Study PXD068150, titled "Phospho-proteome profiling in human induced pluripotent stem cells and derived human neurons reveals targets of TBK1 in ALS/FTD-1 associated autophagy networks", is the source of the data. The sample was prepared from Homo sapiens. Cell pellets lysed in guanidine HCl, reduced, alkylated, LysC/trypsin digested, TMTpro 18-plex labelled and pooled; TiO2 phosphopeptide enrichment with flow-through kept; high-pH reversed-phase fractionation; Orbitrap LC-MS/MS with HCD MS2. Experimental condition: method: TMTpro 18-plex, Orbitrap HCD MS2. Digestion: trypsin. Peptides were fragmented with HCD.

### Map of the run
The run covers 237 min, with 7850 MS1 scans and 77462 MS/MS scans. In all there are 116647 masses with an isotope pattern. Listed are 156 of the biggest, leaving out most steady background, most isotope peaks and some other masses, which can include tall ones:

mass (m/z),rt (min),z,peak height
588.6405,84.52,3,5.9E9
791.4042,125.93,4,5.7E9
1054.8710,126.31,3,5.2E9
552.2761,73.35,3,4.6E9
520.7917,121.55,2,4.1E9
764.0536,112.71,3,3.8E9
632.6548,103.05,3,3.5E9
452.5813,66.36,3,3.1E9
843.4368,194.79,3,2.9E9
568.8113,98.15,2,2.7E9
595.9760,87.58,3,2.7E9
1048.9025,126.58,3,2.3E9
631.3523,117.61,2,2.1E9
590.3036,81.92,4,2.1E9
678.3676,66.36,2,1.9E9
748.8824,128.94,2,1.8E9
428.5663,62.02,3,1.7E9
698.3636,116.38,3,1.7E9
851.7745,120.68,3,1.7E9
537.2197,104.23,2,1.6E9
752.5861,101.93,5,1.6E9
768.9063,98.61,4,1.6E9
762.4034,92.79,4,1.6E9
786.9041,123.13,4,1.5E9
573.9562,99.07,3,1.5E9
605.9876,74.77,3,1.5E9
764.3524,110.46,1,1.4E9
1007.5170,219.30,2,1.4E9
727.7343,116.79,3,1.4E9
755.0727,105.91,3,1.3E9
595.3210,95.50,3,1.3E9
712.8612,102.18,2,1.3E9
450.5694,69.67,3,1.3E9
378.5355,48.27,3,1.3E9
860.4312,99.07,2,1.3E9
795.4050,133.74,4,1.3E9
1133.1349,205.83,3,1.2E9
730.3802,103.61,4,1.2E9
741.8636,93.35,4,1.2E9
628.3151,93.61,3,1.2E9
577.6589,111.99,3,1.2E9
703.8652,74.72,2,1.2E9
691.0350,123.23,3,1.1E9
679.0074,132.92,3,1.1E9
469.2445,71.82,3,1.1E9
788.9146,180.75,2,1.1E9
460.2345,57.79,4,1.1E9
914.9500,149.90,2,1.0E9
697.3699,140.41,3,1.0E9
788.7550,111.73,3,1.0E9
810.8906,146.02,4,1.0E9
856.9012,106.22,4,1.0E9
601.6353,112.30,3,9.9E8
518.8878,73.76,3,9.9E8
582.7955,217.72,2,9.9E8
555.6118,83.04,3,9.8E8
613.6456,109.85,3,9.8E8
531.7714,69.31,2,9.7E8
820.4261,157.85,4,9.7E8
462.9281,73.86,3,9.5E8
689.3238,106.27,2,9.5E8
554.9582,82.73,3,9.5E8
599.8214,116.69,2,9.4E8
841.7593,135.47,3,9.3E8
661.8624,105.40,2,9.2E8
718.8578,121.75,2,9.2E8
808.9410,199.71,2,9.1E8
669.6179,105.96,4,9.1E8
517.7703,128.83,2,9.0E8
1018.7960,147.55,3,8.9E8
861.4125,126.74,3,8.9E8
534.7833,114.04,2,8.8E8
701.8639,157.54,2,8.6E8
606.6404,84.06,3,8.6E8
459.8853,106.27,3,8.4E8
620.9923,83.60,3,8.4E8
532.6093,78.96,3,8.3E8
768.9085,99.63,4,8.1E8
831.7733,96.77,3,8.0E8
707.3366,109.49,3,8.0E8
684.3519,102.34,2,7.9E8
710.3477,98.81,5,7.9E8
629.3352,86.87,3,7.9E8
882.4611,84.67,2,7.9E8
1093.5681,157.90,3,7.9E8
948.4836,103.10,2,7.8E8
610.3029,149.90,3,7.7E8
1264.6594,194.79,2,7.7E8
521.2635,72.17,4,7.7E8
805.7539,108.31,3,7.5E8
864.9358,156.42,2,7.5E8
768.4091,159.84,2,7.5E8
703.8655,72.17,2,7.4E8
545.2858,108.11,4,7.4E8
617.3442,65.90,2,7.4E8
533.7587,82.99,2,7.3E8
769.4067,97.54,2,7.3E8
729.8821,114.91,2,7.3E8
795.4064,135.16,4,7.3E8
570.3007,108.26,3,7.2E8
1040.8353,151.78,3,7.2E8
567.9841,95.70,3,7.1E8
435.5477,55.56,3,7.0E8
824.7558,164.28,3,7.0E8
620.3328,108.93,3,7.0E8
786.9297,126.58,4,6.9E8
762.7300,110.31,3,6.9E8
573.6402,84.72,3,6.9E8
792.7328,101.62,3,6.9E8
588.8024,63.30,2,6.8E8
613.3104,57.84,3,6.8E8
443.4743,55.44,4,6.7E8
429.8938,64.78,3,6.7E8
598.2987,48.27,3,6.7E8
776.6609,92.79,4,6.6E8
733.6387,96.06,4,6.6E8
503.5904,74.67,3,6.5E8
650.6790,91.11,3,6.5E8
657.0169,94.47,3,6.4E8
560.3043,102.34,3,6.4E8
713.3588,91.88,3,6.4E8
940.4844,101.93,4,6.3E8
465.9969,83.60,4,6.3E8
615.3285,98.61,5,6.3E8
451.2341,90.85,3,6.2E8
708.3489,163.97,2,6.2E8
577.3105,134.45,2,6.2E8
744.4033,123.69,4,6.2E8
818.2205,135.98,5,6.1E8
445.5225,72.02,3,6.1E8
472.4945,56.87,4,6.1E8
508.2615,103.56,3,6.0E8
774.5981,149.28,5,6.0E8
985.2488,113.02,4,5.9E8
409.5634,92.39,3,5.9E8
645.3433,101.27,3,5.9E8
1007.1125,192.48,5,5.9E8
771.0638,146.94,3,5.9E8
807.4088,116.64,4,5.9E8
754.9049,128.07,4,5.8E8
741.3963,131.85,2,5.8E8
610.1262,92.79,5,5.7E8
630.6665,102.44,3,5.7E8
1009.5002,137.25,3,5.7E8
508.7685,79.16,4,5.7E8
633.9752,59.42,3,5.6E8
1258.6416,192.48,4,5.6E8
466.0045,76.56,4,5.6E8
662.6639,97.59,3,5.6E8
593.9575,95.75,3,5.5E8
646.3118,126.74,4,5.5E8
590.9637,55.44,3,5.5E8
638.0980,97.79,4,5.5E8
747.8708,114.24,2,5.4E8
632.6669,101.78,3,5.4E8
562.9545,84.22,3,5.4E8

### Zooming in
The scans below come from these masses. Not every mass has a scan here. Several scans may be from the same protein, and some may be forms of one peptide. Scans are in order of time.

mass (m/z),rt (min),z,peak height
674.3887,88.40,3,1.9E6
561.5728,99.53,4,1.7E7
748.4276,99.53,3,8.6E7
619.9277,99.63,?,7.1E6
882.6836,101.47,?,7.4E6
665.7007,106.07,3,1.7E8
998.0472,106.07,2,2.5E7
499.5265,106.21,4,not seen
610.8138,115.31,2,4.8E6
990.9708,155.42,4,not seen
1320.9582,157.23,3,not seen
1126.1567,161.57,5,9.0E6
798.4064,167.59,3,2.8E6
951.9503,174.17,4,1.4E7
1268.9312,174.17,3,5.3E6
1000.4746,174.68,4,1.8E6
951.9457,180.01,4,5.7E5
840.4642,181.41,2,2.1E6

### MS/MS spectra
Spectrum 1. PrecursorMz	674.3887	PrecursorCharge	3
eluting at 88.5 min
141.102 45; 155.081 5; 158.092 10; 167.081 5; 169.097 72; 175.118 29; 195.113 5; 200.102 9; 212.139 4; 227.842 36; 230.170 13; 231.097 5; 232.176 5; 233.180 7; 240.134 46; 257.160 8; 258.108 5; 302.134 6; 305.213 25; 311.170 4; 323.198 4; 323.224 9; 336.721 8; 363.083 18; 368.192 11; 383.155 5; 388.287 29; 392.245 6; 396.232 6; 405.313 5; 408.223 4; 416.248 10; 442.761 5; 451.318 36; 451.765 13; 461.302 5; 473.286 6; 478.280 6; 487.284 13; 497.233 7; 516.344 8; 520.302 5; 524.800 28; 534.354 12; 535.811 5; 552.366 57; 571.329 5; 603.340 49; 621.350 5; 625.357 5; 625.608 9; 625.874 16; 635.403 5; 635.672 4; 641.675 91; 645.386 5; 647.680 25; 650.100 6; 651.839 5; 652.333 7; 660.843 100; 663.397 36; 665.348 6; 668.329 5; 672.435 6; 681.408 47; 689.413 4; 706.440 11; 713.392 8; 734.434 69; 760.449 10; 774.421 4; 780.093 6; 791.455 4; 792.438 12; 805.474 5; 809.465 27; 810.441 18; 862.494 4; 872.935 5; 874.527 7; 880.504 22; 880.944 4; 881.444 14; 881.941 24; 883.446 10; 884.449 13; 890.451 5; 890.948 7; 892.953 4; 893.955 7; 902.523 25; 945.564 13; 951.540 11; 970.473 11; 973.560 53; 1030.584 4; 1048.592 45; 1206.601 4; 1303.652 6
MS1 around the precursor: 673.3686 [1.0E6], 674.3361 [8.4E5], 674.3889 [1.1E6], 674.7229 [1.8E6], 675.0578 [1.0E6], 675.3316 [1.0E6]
Call: K[TMTpro]TEAPAAPAAQETK[TMTpro] (strong)
Source protein: Brain acid soluble protein 1 (BASP1, P80723)
Peak assignments:
- int. APA, 240.134
- int. TEA, 302.134
- intact tag, 305.213
- int. APAA, 311.170
- b3-H2O++, 323.198
- int. PAAQ, 368.192
- y4-H2O++, 396.232
- a1, 405.313
- int. PAAPA, 408.223
- b5++, 416.248
- b6-H2O++, 442.761
- y1, 451.318
- b6++, 451.765
- b7-H2O++, 478.280
- b7++, 487.284
- int. PAAQE, 497.233
- b2-H2O, 516.344
- y7++, 524.800
- b2, 534.354
- b8++, 535.811
- y2, 552.366
- b9++, 571.329
- a3, 635.403
- b3-H2O, 645.386
- b3, 663.397
- y3, 681.408
- a4, 706.440
- b4, 734.434
- y4-H2O, 791.455
- y4-NH3, 792.438
- y4, 809.465
- y5-H2O, 862.494
- a6, 874.527
- y5, 880.504
- b6, 902.523
- a7, 945.564
- y6, 951.540
- b7, 973.560
- y7-H2O, 1030.584
- y7, 1048.592

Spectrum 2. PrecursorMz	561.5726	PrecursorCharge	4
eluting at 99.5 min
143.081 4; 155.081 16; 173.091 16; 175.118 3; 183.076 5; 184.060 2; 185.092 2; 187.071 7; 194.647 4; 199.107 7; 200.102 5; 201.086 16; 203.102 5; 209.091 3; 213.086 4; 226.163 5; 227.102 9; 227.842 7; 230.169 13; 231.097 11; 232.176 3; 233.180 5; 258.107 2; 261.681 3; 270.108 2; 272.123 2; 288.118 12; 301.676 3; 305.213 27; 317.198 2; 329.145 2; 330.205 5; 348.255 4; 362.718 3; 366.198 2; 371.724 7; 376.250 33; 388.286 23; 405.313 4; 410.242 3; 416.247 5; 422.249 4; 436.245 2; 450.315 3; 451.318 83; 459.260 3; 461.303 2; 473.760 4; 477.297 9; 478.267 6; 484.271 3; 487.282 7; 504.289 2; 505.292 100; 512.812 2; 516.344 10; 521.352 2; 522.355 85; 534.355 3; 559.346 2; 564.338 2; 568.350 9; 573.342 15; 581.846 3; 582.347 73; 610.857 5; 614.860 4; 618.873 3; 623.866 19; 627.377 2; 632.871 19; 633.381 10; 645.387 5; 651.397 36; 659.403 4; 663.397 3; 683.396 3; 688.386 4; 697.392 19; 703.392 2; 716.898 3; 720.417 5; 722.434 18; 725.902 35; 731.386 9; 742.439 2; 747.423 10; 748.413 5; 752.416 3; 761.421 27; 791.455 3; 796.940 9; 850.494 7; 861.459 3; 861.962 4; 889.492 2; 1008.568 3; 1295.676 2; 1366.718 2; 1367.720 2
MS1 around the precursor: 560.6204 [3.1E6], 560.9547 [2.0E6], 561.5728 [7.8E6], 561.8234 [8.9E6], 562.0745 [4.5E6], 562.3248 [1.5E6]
Call: [TMTpro]-AEPEK[TMTpro]TEGAAEAK[TMTpro] (very strong)
Source protein: Brain acid soluble protein 1 (BASP1, P80723)
Peak assignments:
- int. AA, 143.081
- int. AE-CO, 173.091
- int. AE-H2O, 183.076
- int. EG, 187.071
- int. EP-CO, 199.107
- int. GAA, 200.102
- int. AE, 201.086
- int. TE-CO, 203.102
- int. EP-H2O, 209.091
- int. TE-H2O, 213.086
- y1++, 226.163
- int. EP, 227.102
- int. TE, 231.097
- int. EGA, 258.107
- y2++, 261.681
- int. TEG-H2O, 270.108
- int. AAE, 272.123
- int. TEG, 288.118
- intact tag, 305.213
- y3-H2O++, 317.198
- int. EGAA, 329.145
- a1, 348.255
- b1, 376.250
- y1, 451.318
- a2, 477.297
- b2-H2O, 487.282
- b2, 505.292
- int. K[TMTpro]T-H2O, 516.344
- y2, 522.355
- int. K[TMTpro]T, 534.355
- b5-H2O++, 573.342
- b5++, 582.347
- b6-H2O++, 623.866
- b6++, 632.871
- y3-H2O, 633.381
- int. EK[TMTpro]T-H2O, 645.387
- y3, 651.397
- int. PEK[TMTpro], 659.403
- int. EK[TMTpro]T, 663.397
- b7-H2O++, 688.386
- b7++, 697.392
- a4, 703.392
- b8-H2O++, 716.898
- int. K[TMTpro]TEG, 720.417
- y4, 722.434
- b8++, 725.902
- b4, 731.386
- b9-H2O++, 752.416
- b9++, 761.421
- b10++, 796.940
- y6, 850.494
- b11++, 861.459
- b11++ M+1, 861.962
- int. PEK[TMTpro]TE, 889.492

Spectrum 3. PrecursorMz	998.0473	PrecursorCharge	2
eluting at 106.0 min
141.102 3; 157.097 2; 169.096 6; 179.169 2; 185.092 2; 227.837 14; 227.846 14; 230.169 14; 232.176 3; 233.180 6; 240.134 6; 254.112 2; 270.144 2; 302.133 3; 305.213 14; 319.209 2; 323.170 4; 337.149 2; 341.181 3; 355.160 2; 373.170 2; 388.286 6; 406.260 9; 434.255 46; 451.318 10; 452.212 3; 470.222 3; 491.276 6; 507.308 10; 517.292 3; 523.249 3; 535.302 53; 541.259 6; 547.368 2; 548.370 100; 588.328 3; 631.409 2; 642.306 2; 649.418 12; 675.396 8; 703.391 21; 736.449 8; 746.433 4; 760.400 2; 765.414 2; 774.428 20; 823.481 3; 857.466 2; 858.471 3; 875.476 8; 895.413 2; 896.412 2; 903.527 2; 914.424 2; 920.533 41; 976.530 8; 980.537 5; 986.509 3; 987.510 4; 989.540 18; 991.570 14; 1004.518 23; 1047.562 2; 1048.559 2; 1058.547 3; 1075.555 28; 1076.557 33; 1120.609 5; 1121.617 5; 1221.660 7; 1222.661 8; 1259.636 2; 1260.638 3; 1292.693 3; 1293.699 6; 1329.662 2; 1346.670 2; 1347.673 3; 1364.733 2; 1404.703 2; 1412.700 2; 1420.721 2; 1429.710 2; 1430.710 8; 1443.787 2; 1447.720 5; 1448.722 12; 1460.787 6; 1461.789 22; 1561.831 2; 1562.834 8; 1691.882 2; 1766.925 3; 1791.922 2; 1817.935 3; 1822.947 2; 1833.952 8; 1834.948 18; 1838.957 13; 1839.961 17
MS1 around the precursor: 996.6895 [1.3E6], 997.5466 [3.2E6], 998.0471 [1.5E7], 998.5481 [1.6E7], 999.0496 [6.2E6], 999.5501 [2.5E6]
Call: [TMTpro]-ETPAATEAPSSTPK[TMTpro] (very strong)
Source protein: Brain acid soluble protein 1 (BASP1, P80723)
Peak assignments:
- int. PA-CO, 141.102
- int. PS-CO, 157.097
- int. PA, 169.096
- int. PS, 185.092
- int. PAA, 240.134
- int. TPA, 270.144
- int. ATE, 302.133
- intact tag, 305.213
- int. TPAA, 341.181
- int. AATE, 373.170
- a1, 406.260
- b1, 434.255
- y1, 451.318
- int. PAATE, 470.222
- a2, 507.308
- b2-H2O, 517.292
- b2, 535.302
- int. PAATEA, 541.259
- y2, 548.370
- y3-H2O, 631.409
- y3, 649.418
- a4, 675.396
- b4, 703.391
- y4, 736.449
- a5, 746.433
- b5, 774.428
- y5, 823.481
- b6-H2O, 857.466
- b6, 875.476
- y6, 920.533
- b7-H2O, 986.509
- b7-H2O M+1, 987.510
- y7, 991.570
- b7, 1004.518
- a8, 1047.562
- a8 M+1, 1048.559
- b8, 1075.555
- b8 M+1, 1076.557
- y8, 1120.609
- y8 M+1, 1121.617
- y9, 1221.660
- y9 M+1, 1222.661
- b10, 1259.636
- y10, 1292.693
- b11, 1346.670
- b11 M+1, 1347.673
- b12-H2O, 1429.710
- b12, 1447.720
- y12, 1460.787
- y13, 1561.831

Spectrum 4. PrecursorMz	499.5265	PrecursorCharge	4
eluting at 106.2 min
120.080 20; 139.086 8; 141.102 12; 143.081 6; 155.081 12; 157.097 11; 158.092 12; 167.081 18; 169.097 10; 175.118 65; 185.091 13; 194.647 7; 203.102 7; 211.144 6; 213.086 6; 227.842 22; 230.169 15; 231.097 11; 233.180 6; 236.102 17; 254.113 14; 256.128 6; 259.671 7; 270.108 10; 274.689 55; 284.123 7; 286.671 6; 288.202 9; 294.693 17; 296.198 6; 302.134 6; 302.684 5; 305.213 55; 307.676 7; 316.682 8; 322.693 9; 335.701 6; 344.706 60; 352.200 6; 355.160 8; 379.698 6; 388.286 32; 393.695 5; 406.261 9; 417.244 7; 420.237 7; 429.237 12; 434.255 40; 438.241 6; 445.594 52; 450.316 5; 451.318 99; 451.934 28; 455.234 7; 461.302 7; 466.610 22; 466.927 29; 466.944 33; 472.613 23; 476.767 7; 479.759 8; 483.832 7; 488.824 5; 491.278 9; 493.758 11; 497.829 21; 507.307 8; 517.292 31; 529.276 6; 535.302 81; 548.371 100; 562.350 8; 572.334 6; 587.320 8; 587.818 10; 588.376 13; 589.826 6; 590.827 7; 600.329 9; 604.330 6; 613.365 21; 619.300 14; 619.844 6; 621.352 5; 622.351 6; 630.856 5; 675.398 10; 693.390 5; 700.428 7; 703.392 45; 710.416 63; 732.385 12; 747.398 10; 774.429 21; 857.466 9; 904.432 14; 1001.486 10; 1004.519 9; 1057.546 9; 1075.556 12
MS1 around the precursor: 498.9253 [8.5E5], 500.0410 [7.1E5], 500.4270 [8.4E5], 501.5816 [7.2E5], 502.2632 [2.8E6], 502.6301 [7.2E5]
Same neutral mass as scan 3, at another charge and at about the same time. Recurring here: that scan's b1, b2, b4, b5, b7, b8, y1 and y2.
Call: [TMTpro]-ETPAATEAPSSTPK[TMTpro] (very strong)
Source protein: Brain acid soluble protein 1 (BASP1, P80723)
Peak assignments:
- int. APS, 256.128
- y2++, 274.689
- int. ATE-H2O, 284.123
- int. ATE, 302.134
- intact tag, 305.213
- a1, 406.261
- b1, 434.255
- y1, 451.318
- a2, 507.307
- b2-H2O, 517.292
- b2, 535.302
- y2, 548.371
- a4, 675.398
- b4, 703.392
- b5, 774.429
- b6-H2O, 857.466
- b7, 1004.519
- b8-H2O, 1057.546
- b8, 1075.556

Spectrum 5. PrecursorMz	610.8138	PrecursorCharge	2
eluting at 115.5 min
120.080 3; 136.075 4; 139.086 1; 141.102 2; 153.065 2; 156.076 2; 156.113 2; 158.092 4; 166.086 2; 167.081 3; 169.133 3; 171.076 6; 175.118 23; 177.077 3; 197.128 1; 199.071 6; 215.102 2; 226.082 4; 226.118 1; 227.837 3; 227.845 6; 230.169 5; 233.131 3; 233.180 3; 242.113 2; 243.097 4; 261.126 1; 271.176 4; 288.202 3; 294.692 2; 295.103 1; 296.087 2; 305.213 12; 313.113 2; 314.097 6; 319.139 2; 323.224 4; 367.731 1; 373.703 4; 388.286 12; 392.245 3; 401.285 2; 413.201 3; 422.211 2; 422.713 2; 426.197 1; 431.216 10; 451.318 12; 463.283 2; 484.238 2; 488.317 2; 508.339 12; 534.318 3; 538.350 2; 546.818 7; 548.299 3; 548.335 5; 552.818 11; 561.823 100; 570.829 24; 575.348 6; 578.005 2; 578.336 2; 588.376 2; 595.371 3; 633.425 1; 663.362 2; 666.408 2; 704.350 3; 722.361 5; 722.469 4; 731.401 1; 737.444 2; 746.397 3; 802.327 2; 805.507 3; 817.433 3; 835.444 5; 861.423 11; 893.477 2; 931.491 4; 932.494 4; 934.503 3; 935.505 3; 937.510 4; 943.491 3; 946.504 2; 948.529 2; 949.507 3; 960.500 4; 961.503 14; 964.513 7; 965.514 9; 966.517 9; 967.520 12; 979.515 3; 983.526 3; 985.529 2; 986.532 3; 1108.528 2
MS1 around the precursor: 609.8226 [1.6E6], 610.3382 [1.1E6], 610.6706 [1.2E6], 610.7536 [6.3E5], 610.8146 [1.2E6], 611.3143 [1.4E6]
Call: [TMTpro]-SSS[Phospho]SSLLR (weak) or [TMTpro]-SS[Phospho]SSSLLR (weak)
The site of the modification is ambiguous.
Source protein: Transmembrane protein 237 (TMEM237, Q96Q45)
Peak assignments, taking the likeliest candidate:
- y1-NH3, 158.092
- y1, 175.118
- y2-NH3, 271.176
- y2, 288.202
- intact tag, 305.213
- b1, 392.245
- y3, 401.285
- y4, 488.317
- b3-H3PO4, 548.299
- precursor-H3PO4++, 561.823
- y5, 575.348
- b5-H3PO4, 722.361
- y7-H3PO4, 731.401
- b5-H2O, 802.327
- b6-H3PO4, 835.444
- b7-H3PO4, 948.529

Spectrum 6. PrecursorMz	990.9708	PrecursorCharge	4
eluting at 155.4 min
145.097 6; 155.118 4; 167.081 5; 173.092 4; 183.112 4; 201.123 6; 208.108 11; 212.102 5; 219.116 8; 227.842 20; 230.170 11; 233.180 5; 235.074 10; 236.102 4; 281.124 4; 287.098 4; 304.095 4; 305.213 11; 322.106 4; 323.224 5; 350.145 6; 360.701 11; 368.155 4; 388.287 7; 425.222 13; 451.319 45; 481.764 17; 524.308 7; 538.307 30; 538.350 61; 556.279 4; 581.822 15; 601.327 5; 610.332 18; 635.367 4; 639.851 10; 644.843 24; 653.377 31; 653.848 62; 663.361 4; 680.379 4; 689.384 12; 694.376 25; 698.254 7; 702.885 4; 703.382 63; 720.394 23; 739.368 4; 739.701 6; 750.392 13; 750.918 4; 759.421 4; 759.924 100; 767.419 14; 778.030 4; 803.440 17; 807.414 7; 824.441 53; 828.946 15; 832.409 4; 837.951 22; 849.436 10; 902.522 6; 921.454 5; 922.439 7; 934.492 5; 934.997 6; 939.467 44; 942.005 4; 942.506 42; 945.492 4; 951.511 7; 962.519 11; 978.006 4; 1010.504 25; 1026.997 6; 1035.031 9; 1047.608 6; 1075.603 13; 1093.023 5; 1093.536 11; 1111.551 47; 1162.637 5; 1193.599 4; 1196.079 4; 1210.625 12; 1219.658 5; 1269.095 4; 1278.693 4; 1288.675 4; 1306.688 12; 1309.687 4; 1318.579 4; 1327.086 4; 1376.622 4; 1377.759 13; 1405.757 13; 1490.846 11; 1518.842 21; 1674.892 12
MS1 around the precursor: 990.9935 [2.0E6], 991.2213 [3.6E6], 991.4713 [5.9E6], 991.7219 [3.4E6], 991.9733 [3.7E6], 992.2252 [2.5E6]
Call: [TMTpro]-RGSDELLSGSVLSS[Phospho]PNSNM[Oxidation]SSM[Oxidation]VVTANGNDSK[TMTpro] (strong)
Source protein: Polypyrimidine tract-binding protein 2 (PTBP2, Q9UKA9)
Peak assignments:
- int. TA-CO, 145.097
- int. TA, 173.092
- int. LS-H2O, 183.112
- int. LS, 201.123
- int. PN, 212.102
- int. M[Oxidation]S, 235.074
- int. GND, 287.098
- int. M[Oxidation]SS-H2O, 304.095
- intact tag, 305.213
- int. M[Oxidation]SS, 322.106
- b4++, 360.701
- b5++, 425.222
- y1, 451.319
- b6++, 481.764
- b7++, 538.307
- y2, 538.350
- b8++, 581.822
- b9-H2O++, 601.327
- b9++, 610.332
- y3-H2O, 635.367
- b10-H2O++, 644.843
- y3, 653.377
- b10++, 653.848
- b11-H2O++, 694.376
- b11++, 703.382
- b4, 720.394
- y4-NH3, 750.392
- b12-H2O++, 750.918
- b12++, 759.924
- y4, 767.419
- b13++, 803.440
- y5-NH3, 807.414
- y5, 824.441
- b5-NH3, 832.409
- b14-H3PO4++, 837.951
- b5, 849.436
- y6-NH3, 921.454
- b6-NH3, 945.492
- b6, 962.519
- b17-H2O++, 1026.997
- a7, 1047.608
- b7, 1075.603
- b18++, 1093.023
- y8-NH3, 1093.536
- b8, 1162.637
- b9, 1219.658
- a10, 1278.693
- b10-H2O, 1288.675
- b10, 1306.688
- b22-NH3++, 1318.579
- b22++, 1327.086
- b23++, 1376.622
- a11, 1377.759
- b11, 1405.757
- a12, 1490.846
- b12, 1518.842
- b14-H3PO4, 1674.892

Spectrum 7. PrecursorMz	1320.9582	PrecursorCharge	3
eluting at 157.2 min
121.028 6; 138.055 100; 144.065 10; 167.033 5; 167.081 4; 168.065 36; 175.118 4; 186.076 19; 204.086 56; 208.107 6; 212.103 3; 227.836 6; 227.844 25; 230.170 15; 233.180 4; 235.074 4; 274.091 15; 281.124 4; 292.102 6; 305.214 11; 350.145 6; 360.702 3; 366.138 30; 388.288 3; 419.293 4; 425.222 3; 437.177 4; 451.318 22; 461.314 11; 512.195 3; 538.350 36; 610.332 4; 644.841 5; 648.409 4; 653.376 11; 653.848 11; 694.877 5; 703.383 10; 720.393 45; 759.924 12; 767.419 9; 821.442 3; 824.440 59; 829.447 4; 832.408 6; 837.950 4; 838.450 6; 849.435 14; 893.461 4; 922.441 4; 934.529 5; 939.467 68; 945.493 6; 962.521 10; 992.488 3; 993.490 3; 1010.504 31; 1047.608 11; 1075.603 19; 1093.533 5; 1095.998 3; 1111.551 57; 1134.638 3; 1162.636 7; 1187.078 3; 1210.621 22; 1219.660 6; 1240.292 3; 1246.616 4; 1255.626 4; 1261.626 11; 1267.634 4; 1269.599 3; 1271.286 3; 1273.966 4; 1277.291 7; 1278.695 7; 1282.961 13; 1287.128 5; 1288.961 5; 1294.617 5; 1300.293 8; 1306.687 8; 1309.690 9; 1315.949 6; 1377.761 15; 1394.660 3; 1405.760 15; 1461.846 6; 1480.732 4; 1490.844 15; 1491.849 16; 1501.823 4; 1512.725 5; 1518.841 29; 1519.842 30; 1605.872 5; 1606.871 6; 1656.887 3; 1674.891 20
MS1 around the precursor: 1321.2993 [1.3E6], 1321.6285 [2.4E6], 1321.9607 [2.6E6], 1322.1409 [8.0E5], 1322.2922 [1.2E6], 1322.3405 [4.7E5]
The same neutral mass as scan 6, at another charge, but 2 min later. Shared peaks include scan 6's b11++, b12, b12++, y1, y2, y3, y4 and y5.
Call: [TMTpro]-RGSDELLSGSVLSS[Phospho]PNSNM[Oxidation]SSM[Oxidation]VVTANGNDSK[TMTpro] (moderate)
Source protein: Polypyrimidine tract-binding protein 2 (PTBP2, Q9UKA9), if the peptide is right
Peak assignments:
- intact tag, 305.214
- b4++, 360.702
- b5++, 425.222
- y1, 451.318
- b1, 461.314
- y2, 538.350
- b9++, 610.332
- b10-H2O++, 644.841
- y3, 653.376
- b10++, 653.848
- b11++, 703.383
- b4, 720.393
- b12++, 759.924
- y4, 767.419
- a5, 821.442
- y5, 824.440
- b5-NH3, 832.408
- b14-H3PO4++, 837.950
- b14-H3PO4++ M+1, 838.450
- b5, 849.435
- a6, 934.529
- b6-NH3, 945.493
- b6, 962.521
- b16++, 992.488
- a7, 1047.608
- b7, 1075.603
- y8-NH3, 1093.533
- a8, 1134.638
- b8, 1162.636
- b9, 1219.660
- a10, 1278.695
- b10, 1306.687
- a11, 1377.761
- y25-H3PO4++, 1394.660
- b11, 1405.760
- a12, 1490.844
- a12 M+1, 1491.849
- b12-NH3, 1501.823
- b12, 1518.841
- b12 M+1, 1519.842
- b13, 1605.872
- b13 M+1, 1606.871
- b14-H3PO4, 1674.891

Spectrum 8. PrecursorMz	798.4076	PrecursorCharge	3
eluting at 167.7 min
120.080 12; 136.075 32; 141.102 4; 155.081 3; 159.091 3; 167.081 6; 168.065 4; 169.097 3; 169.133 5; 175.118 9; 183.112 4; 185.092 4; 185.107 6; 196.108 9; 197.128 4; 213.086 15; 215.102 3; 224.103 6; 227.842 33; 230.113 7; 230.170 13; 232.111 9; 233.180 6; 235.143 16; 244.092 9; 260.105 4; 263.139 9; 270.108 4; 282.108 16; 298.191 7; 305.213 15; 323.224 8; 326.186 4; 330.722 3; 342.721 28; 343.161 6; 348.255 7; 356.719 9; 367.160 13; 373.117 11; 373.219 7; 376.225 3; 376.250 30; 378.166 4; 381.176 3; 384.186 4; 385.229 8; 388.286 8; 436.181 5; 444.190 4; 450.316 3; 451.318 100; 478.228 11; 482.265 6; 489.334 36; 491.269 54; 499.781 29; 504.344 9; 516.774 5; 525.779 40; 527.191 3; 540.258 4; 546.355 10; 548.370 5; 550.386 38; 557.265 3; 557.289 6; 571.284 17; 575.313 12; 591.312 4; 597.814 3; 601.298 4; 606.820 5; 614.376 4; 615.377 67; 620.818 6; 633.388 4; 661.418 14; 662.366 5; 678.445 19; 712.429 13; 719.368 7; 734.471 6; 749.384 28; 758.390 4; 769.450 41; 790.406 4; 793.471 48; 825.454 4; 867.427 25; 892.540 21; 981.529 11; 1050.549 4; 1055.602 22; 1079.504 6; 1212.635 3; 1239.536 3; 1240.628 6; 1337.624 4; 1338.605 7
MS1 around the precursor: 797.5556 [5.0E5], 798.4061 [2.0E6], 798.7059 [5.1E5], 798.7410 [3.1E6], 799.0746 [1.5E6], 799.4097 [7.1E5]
Call: [TMTpro]-AIGS[Phospho]PGPDC[Carbamidomethyl]VYVDQVK[TMTpro] (very strong)
Source protein: Protein inturned (INTU, Q9ULD6)
Peak assignments:
- imm Y, 136.075
- int. PG, 155.081
- int. PD-CO, 185.092
- int. PD, 213.086
- int. VD, 215.102
- int. C[Carbamidomethyl]V-CO, 232.111
- int. VY-CO, 235.143
- int. DQ, 244.092
- int. C[Carbamidomethyl]V, 260.105
- int. VY, 263.139
- int. GPD, 270.108
- intact tag, 305.213
- int. VDQ, 343.161
- a1, 348.255
- int. PGPD, 367.160
- int. PDC[Carbamidomethyl], 373.117
- b1, 376.250
- int. YVD, 378.166
- y1, 451.318
- b2, 489.334
- int. PGPDC[Carbamidomethyl], 527.191
- b3, 546.355
- y2, 550.386
- b4-H3PO4, 615.377
- y3-NH3, 661.418
- y3, 678.445
- b5-H3PO4, 712.429
- b6-H3PO4, 769.450
- y4, 793.471
- b6, 867.427
- y5, 892.540
- b8-H3PO4, 981.529
- y6, 1055.602
- b8, 1079.504
- b9, 1239.536
- b10-H3PO4, 1240.628
- b10, 1338.605

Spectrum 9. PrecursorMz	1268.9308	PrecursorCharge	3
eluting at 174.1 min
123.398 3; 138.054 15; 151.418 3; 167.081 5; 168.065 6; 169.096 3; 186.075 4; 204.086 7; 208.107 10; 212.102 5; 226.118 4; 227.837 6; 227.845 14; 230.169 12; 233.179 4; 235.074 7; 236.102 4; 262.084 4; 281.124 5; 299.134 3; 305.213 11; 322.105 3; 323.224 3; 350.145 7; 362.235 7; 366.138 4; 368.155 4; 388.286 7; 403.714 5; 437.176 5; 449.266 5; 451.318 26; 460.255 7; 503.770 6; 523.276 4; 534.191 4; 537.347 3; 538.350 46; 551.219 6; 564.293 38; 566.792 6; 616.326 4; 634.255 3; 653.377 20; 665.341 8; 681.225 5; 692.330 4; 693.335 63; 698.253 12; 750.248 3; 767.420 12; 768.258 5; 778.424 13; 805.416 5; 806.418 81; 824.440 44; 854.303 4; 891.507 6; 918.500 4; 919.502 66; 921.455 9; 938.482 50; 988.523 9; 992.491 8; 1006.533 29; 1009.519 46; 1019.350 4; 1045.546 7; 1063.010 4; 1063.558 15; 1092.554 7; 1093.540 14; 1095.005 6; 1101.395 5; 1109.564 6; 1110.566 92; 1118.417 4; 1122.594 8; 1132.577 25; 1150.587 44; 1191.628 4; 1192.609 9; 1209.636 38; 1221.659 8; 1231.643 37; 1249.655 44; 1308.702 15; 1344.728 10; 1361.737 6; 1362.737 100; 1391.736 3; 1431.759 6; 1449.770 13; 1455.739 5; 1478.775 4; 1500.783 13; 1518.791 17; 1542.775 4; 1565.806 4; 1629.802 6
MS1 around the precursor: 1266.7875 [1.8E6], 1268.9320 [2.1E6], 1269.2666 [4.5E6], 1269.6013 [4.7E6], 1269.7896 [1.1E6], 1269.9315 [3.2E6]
Relative to scan 6, the neutral mass is about 156.08 Da lighter. The peaks in common include scan 6's y1, y2, y3, y4 and y5. Shifted by that mass: scan 6's b6 to 806.418 (b5 here), b7 to 919.502 (b6 here), b8 to 1006.533 (b7 here), b9 to 1063.558 (b8 here), b10 to 1150.587 (b9 here).
Call: [TMTpro]-GSDELLSGSVLSS[Phospho]PNSNM[Oxidation]SSM[Oxidation]VVTANGNDSK[TMTpro] (strong) or [TMTpro]-GSDELLSGSVLSSPNS[Phospho]NM[Oxidation]SSM[Oxidation]VVTANGNDSK[TMTpro] (very weak)
The site of the modification is ambiguous.
Source protein: Polypyrimidine tract-binding protein 2 (PTBP2, Q9UKA9)
Peak assignments, taking the likeliest candidate:
- int. PN, 212.102
- int. M[Oxidation]S, 235.074
- int. NM[Oxidation], 262.084
- int. PNS-H2O, 281.124
- int. PNS, 299.134
- intact tag, 305.213
- int. M[Oxidation]SS, 322.105
- b1, 362.235
- y5-H2O++, 403.714
- b2, 449.266
- y1, 451.318
- y2, 538.350
- b3, 564.293
- y3, 653.377
- a4, 665.341
- b4, 693.335
- y4, 767.420
- a5, 778.424
- b5, 806.418
- y5, 824.440
- a6, 891.507
- b6, 919.502
- y6-NH3, 921.455
- y6, 938.482
- b7-H2O, 988.523
- y7-NH3, 992.491
- b7, 1006.533
- y7, 1009.519
- b8-H2O, 1045.546
- y18-CH4SO++, 1063.010
- b8, 1063.558
- y8-H2O, 1092.554
- y8-NH3, 1093.540
- y18++, 1095.005
- y8, 1110.566
- a9, 1122.594
- b9-H2O, 1132.577
- b9, 1150.587
- y9-H2O, 1191.628
- y9-NH3, 1192.609
- y9, 1209.636
- a10, 1221.659
- b10-H2O, 1231.643
- b10, 1249.655
- y10, 1308.702
- b11-H2O, 1344.728
- b11, 1362.737
- y11-CH4SO, 1391.736
- b12-H2O, 1431.759
- b12, 1449.770
- y11, 1455.739
- y12-CH4SO, 1478.775
- b13-H3PO4, 1518.791
- y12, 1542.775
- y13-CH4SO, 1565.806
- y13, 1629.802

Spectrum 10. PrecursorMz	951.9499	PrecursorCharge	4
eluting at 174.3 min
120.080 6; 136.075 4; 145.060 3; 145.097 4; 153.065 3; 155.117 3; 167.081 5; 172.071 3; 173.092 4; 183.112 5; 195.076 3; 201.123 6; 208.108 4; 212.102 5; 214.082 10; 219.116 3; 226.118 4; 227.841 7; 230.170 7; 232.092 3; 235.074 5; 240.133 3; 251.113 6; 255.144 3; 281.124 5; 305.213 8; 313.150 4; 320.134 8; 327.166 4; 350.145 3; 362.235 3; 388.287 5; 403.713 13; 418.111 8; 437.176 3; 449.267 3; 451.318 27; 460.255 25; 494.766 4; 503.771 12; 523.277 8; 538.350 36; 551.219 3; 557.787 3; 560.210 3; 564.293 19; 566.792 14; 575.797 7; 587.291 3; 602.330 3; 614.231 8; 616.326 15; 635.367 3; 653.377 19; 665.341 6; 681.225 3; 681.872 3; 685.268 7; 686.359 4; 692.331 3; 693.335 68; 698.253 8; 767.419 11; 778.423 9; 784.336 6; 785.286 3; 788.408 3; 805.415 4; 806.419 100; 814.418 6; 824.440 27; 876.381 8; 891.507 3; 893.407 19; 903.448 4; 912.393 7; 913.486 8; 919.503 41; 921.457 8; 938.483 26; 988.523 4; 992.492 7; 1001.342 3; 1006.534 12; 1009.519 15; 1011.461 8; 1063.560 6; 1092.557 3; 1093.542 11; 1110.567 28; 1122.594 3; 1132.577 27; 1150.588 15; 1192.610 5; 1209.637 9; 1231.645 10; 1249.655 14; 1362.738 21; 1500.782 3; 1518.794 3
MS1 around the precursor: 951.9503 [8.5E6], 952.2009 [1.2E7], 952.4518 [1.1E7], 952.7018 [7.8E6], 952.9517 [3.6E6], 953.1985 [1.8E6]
Same neutral mass as scan 9, in a different charge state and at about the same time. The peaks in common include that scan's y2, y3, y4, y5, y6, y7, y8 and y9.
Call: [TMTpro]-GSDELLSGSVLSS[Phospho]PNSNM[Oxidation]SSM[Oxidation]VVTANGNDSK[TMTpro] (weak) or [TMTpro]-GSDELLSGSVLSSPNSNM[Oxidation]S[Phospho]SM[Oxidation]VVTANGNDSK[TMTpro] (very weak) or [TMTpro]-GSDELLSGSVLSSPNS[Phospho]NM[Oxidation]SSM[Oxidation]VVTANGNDSK[TMTpro] (very weak) or [TMTpro]-GSDELLSGSVLSSPNSNM[Oxidation]SS[Phospho]M[Oxidation]VVTANGNDSK[TMTpro] (very weak)
The site of the modification is ambiguous.
Source protein: Polypyrimidine tract-binding protein 2 (PTBP2, Q9UKA9)
Peak assignments, taking the likeliest candidate:
- int. SG, 145.060
- int. TA-CO, 145.097
- int. NG, 172.071
- int. TA, 173.092
- int. LS-H2O, 183.112
- int. LS, 201.123
- int. PN, 212.102
- int. SGS-H2O, 214.082
- int. SGS, 232.092
- int. M[Oxidation]S, 235.074
- intact tag, 305.213
- b1, 362.235
- b2, 449.267
- y1, 451.318
- y2, 538.350
- int. PNSNM[Oxidation], 560.210
- b3, 564.293
- y3-H2O, 635.367
- y3, 653.377
- a4, 665.341
- b4, 693.335
- y4, 767.419
- a5, 778.423
- b5-H2O, 788.408
- b5, 806.419
- y5, 824.440
- a6, 891.507
- b6, 919.503
- y6-NH3, 921.457
- y6, 938.483
- b7-H2O, 988.523
- y7-NH3, 992.492
- b7, 1006.534
- y7, 1009.519
- b8, 1063.560
- y8-H2O, 1092.557
- y8-NH3, 1093.542
- y8, 1110.567
- a9, 1122.594
- b9-H2O, 1132.577
- b9, 1150.588
- y9-NH3, 1192.610
- y9, 1209.637
- b10-H2O, 1231.645
- b10, 1249.655
- b11, 1362.738
- b13-H3PO4, 1518.794

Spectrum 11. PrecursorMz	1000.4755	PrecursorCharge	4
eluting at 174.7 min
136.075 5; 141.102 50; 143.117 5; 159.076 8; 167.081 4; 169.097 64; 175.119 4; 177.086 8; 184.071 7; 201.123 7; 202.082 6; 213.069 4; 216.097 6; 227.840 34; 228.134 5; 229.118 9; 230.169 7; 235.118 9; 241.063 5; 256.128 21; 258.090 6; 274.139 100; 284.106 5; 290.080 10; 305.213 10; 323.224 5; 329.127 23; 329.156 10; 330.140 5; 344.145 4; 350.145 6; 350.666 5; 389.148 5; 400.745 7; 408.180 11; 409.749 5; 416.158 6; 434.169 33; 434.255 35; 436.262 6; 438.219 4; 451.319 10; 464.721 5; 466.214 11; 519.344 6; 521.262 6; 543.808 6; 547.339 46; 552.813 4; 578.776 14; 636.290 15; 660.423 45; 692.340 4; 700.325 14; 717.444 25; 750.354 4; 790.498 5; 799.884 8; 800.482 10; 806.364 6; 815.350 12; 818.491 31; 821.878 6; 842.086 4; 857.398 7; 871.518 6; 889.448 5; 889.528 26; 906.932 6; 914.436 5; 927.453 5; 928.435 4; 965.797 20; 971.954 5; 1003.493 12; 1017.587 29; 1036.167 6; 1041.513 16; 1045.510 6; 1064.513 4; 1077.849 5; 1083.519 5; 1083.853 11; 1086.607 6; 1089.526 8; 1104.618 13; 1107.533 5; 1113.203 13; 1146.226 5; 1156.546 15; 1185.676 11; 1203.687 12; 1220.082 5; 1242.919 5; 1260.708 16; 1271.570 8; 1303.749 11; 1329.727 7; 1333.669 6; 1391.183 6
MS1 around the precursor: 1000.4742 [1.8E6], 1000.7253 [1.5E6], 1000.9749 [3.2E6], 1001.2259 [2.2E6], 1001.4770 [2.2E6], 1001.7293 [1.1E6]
Call: [TMTpro]-VES[Phospho]DLLDQEEMVDK[TMTpro]PDIGS[Phospho]YERHQIER (weak) or [TMTpro]-VES[Phospho]DLLDQEEMVDK[TMTpro]PDIGSY[Phospho]ERHQIER (very weak)
The site of the modification is ambiguous.
Source protein: DmX-like protein 2 (DMXL2, Q8TDJ6), if the peptide is right
Peak assignments, taking the likeliest candidate:
- imm Y, 136.075
- y1, 175.119
- intact tag, 305.213
- b3, 700.325
- b4, 815.350
- b5, 928.435
- b6, 1041.513
- b7, 1156.546

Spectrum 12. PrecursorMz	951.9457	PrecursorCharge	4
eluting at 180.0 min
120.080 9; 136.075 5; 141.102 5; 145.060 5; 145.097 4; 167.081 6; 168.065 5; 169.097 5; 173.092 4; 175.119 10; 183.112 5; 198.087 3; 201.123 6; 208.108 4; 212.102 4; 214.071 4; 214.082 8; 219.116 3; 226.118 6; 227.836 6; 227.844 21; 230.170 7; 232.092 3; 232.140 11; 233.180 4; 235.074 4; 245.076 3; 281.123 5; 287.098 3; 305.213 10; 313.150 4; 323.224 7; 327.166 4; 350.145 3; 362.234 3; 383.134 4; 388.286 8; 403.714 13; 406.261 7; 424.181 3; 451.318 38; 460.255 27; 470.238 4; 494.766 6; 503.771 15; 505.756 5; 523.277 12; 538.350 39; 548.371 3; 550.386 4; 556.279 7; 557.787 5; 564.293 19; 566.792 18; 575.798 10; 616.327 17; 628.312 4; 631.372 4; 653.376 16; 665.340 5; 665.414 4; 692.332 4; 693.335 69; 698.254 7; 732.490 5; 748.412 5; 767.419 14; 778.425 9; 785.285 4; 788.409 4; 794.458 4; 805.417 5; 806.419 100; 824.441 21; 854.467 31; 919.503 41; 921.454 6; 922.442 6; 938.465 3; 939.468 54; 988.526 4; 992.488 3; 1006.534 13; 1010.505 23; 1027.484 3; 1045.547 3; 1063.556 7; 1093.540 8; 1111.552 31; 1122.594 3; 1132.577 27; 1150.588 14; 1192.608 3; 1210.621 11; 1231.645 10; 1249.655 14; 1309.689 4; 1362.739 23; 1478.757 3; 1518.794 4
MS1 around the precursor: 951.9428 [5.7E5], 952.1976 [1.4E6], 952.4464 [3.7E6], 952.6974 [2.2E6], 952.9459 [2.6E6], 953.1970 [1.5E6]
The same neutral mass as scan 9, at another charge, but 6 min later. Shared peaks include scan 9's b9, b10, b11, y1, y2, y3, y4 and y5.
Call: [TMTpro]-GSDELLSGSVLSS[Phospho]PNSNM[Oxidation]SSM[Oxidation]VVTANGNDSK[TMTpro] (weak) or [TMTpro]-GSDELLSGSVLS[Phospho]SPNSNM[Oxidation]SSM[Oxidation]VVTANGNDSK[TMTpro] (very weak) or [TMTpro]-GSDELLSGSVLSSPNSNM[Oxidation]S[Phospho]SM[Oxidation]VVTANGNDSK[TMTpro] (very weak) or [TMTpro]-GSDELLSGSVLSSPNS[Phospho]NM[Oxidation]SSM[Oxidation]VVTANGNDSK[TMTpro] (very weak)
The site of the modification is ambiguous.
Source protein: Polypyrimidine tract-binding protein 2 (PTBP2, Q9UKA9)
Peak assignments, taking the likeliest candidate:
- int. SG, 145.060
- int. TA-CO, 145.097
- int. TA, 173.092
- int. LS-H2O, 183.112
- int. LS, 201.123
- int. PN, 212.102
- int. SGS-H2O, 214.082
- int. SGS, 232.092
- int. M[Oxidation]S, 235.074
- int. DE, 245.076
- int. GND, 287.098
- intact tag, 305.213
- b1, 362.234
- y1, 451.318
- y2, 538.350
- b3, 564.293
- y3, 653.376
- a4, 665.340
- b4, 693.335
- y4, 767.419
- a5, 778.425
- b5-H2O, 788.409
- b5, 806.419
- y5, 824.441
- b6, 919.503
- y6-NH3, 921.454
- b7-H2O, 988.526
- y7-NH3, 992.488
- b7, 1006.534
- b8-H2O, 1045.547
- b8, 1063.556
- y8-NH3, 1093.540
- a9, 1122.594
- b9-H2O, 1132.577
- b9, 1150.588
- y9-NH3, 1192.608
- b10-H2O, 1231.645
- b10, 1249.655
- b11, 1362.739
- b13-H3PO4, 1518.794

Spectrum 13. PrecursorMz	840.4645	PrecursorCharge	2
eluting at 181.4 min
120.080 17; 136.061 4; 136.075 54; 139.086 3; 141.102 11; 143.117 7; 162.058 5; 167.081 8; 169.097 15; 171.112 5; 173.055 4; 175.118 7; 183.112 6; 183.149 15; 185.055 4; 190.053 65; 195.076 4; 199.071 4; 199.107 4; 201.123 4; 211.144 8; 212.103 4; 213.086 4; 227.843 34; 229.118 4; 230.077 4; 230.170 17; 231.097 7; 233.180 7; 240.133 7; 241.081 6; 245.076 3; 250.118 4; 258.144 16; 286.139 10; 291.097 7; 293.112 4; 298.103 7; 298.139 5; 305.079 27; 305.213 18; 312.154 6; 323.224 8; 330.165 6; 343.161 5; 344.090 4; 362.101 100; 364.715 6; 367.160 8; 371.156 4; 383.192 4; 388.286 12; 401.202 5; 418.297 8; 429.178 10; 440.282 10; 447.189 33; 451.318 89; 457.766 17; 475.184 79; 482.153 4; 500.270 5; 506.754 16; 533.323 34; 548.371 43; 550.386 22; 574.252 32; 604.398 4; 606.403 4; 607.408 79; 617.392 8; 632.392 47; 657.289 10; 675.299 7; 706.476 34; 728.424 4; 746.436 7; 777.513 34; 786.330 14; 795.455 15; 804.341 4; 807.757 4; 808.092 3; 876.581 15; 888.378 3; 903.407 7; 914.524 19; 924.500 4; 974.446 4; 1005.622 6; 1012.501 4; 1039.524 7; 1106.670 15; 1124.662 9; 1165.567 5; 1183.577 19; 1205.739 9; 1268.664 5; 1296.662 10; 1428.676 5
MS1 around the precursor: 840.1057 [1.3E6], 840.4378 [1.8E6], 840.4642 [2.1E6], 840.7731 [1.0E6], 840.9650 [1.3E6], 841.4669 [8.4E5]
Call: [Acetyl]-M[Oxidation]DGIVTEVAVGVK[TMTpro] (very strong)
Source protein: Polypyrimidine tract-binding protein 2 (PTBP2, Q9UKA9)
Peak assignments:
- int. GI-CO, 143.117
- a1, 162.058
- int. GI, 171.112
- int. DG, 173.055
- int. VT-H2O, 183.112
- b1, 190.053
- int. VT, 201.123
- int. TE-H2O, 213.086
- int. EV, 229.118
- int. TE, 231.097
- b2-CH4SO, 241.081
- int. DGI, 286.139
- b3-CH4SO, 298.103
- b2, 305.079
- intact tag, 305.213
- int. VTE-H2O, 312.154
- int. VTE, 330.165
- b3-H2O, 344.090
- b3, 362.101
- int. TEVA, 401.202
- a4, 447.189
- y1, 451.318
- b4, 475.184
- y2, 550.386
- b5, 574.252
- y3, 607.408
- b6-H2O, 657.289
- b6, 675.299
- y4, 706.476
- y5, 777.513
- b7-H2O, 786.330
- b7, 804.341
- y6, 876.581
- b8, 903.407
- b9, 974.446
- y7, 1005.622
- y8, 1106.670
- y9, 1205.739

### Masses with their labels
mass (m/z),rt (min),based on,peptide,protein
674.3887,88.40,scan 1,K[TMTpro]TEAPAAPAAQETK[TMTpro],BASP1
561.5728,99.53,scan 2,[TMTpro]-AEPEK[TMTpro]TEGAAEAK[TMTpro],BASP1
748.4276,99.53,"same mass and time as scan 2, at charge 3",[TMTpro]-AEPEK[TMTpro]TEGAAEAK[TMTpro],BASP1
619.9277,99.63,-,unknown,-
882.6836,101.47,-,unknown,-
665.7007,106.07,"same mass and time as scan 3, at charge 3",[TMTpro]-ETPAATEAPSSTPK[TMTpro],BASP1
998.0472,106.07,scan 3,[TMTpro]-ETPAATEAPSSTPK[TMTpro],BASP1
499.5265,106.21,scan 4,[TMTpro]-ETPAATEAPSSTPK[TMTpro],BASP1
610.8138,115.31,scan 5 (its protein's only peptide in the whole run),[TMTpro]-SSS[Phospho]SSLLR (site uncertain),TMEM237 (rests on one peptide)
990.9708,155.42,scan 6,[TMTpro]-RGSDELLSGSVLSS[Phospho]PNSNM[Oxidation]SSM[Oxidation]VVTANGNDSK[TMTpro],PTBP2
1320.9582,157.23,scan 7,[TMTpro]-RGSDELLSGSVLSS[Phospho]PNSNM[Oxidation]SSM[Oxidation]VVTANGNDSK[TMTpro] (uncertain),"PTBP2, if the peptide is right"
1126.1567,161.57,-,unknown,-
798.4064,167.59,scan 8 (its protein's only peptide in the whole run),[TMTpro]-AIGS[Phospho]PGPDC[Carbamidomethyl]VYVDQVK[TMTpro],INTU (rests on one peptide)
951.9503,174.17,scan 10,[TMTpro]-GSDELLSGSVLSS[Phospho]PNSNM[Oxidation]SSM[Oxidation]VVTANGNDSK[TMTpro] (site uncertain),PTBP2
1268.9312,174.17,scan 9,[TMTpro]-GSDELLSGSVLSS[Phospho]PNSNM[Oxidation]SSM[Oxidation]VVTANGNDSK[TMTpro] (site uncertain),PTBP2
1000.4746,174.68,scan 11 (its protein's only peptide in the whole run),[TMTpro]-VES[Phospho]DLLDQEEMVDK[TMTpro]PDIGS[Phospho]YERHQIER (only a guess),"DMXL2, if the peptide is right (rests on one peptide)"
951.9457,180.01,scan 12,[TMTpro]-GSDELLSGSVLSS[Phospho]PNSNM[Oxidation]SSM[Oxidation]VVTANGNDSK[TMTpro] (site uncertain),PTBP2
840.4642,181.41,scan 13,[Acetyl]-M[Oxidation]DGIVTEVAVGVK[TMTpro],PTBP2

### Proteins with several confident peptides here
- Scans 1, 2, 3 and 4: 3 peptides of Brain acid soluble protein 1 (BASP1, P80723). These scans cover residues 85-97, 150-163 and 185-198 of its 227 residues.
- Scans 6, 9, 10, 12 and 13: 3 peptides of Polypyrimidine tract-binding protein 2 (PTBP2, Q9UKA9). These scans cover residues 1-45 of its 531 residues. Scan 7 may belong here too.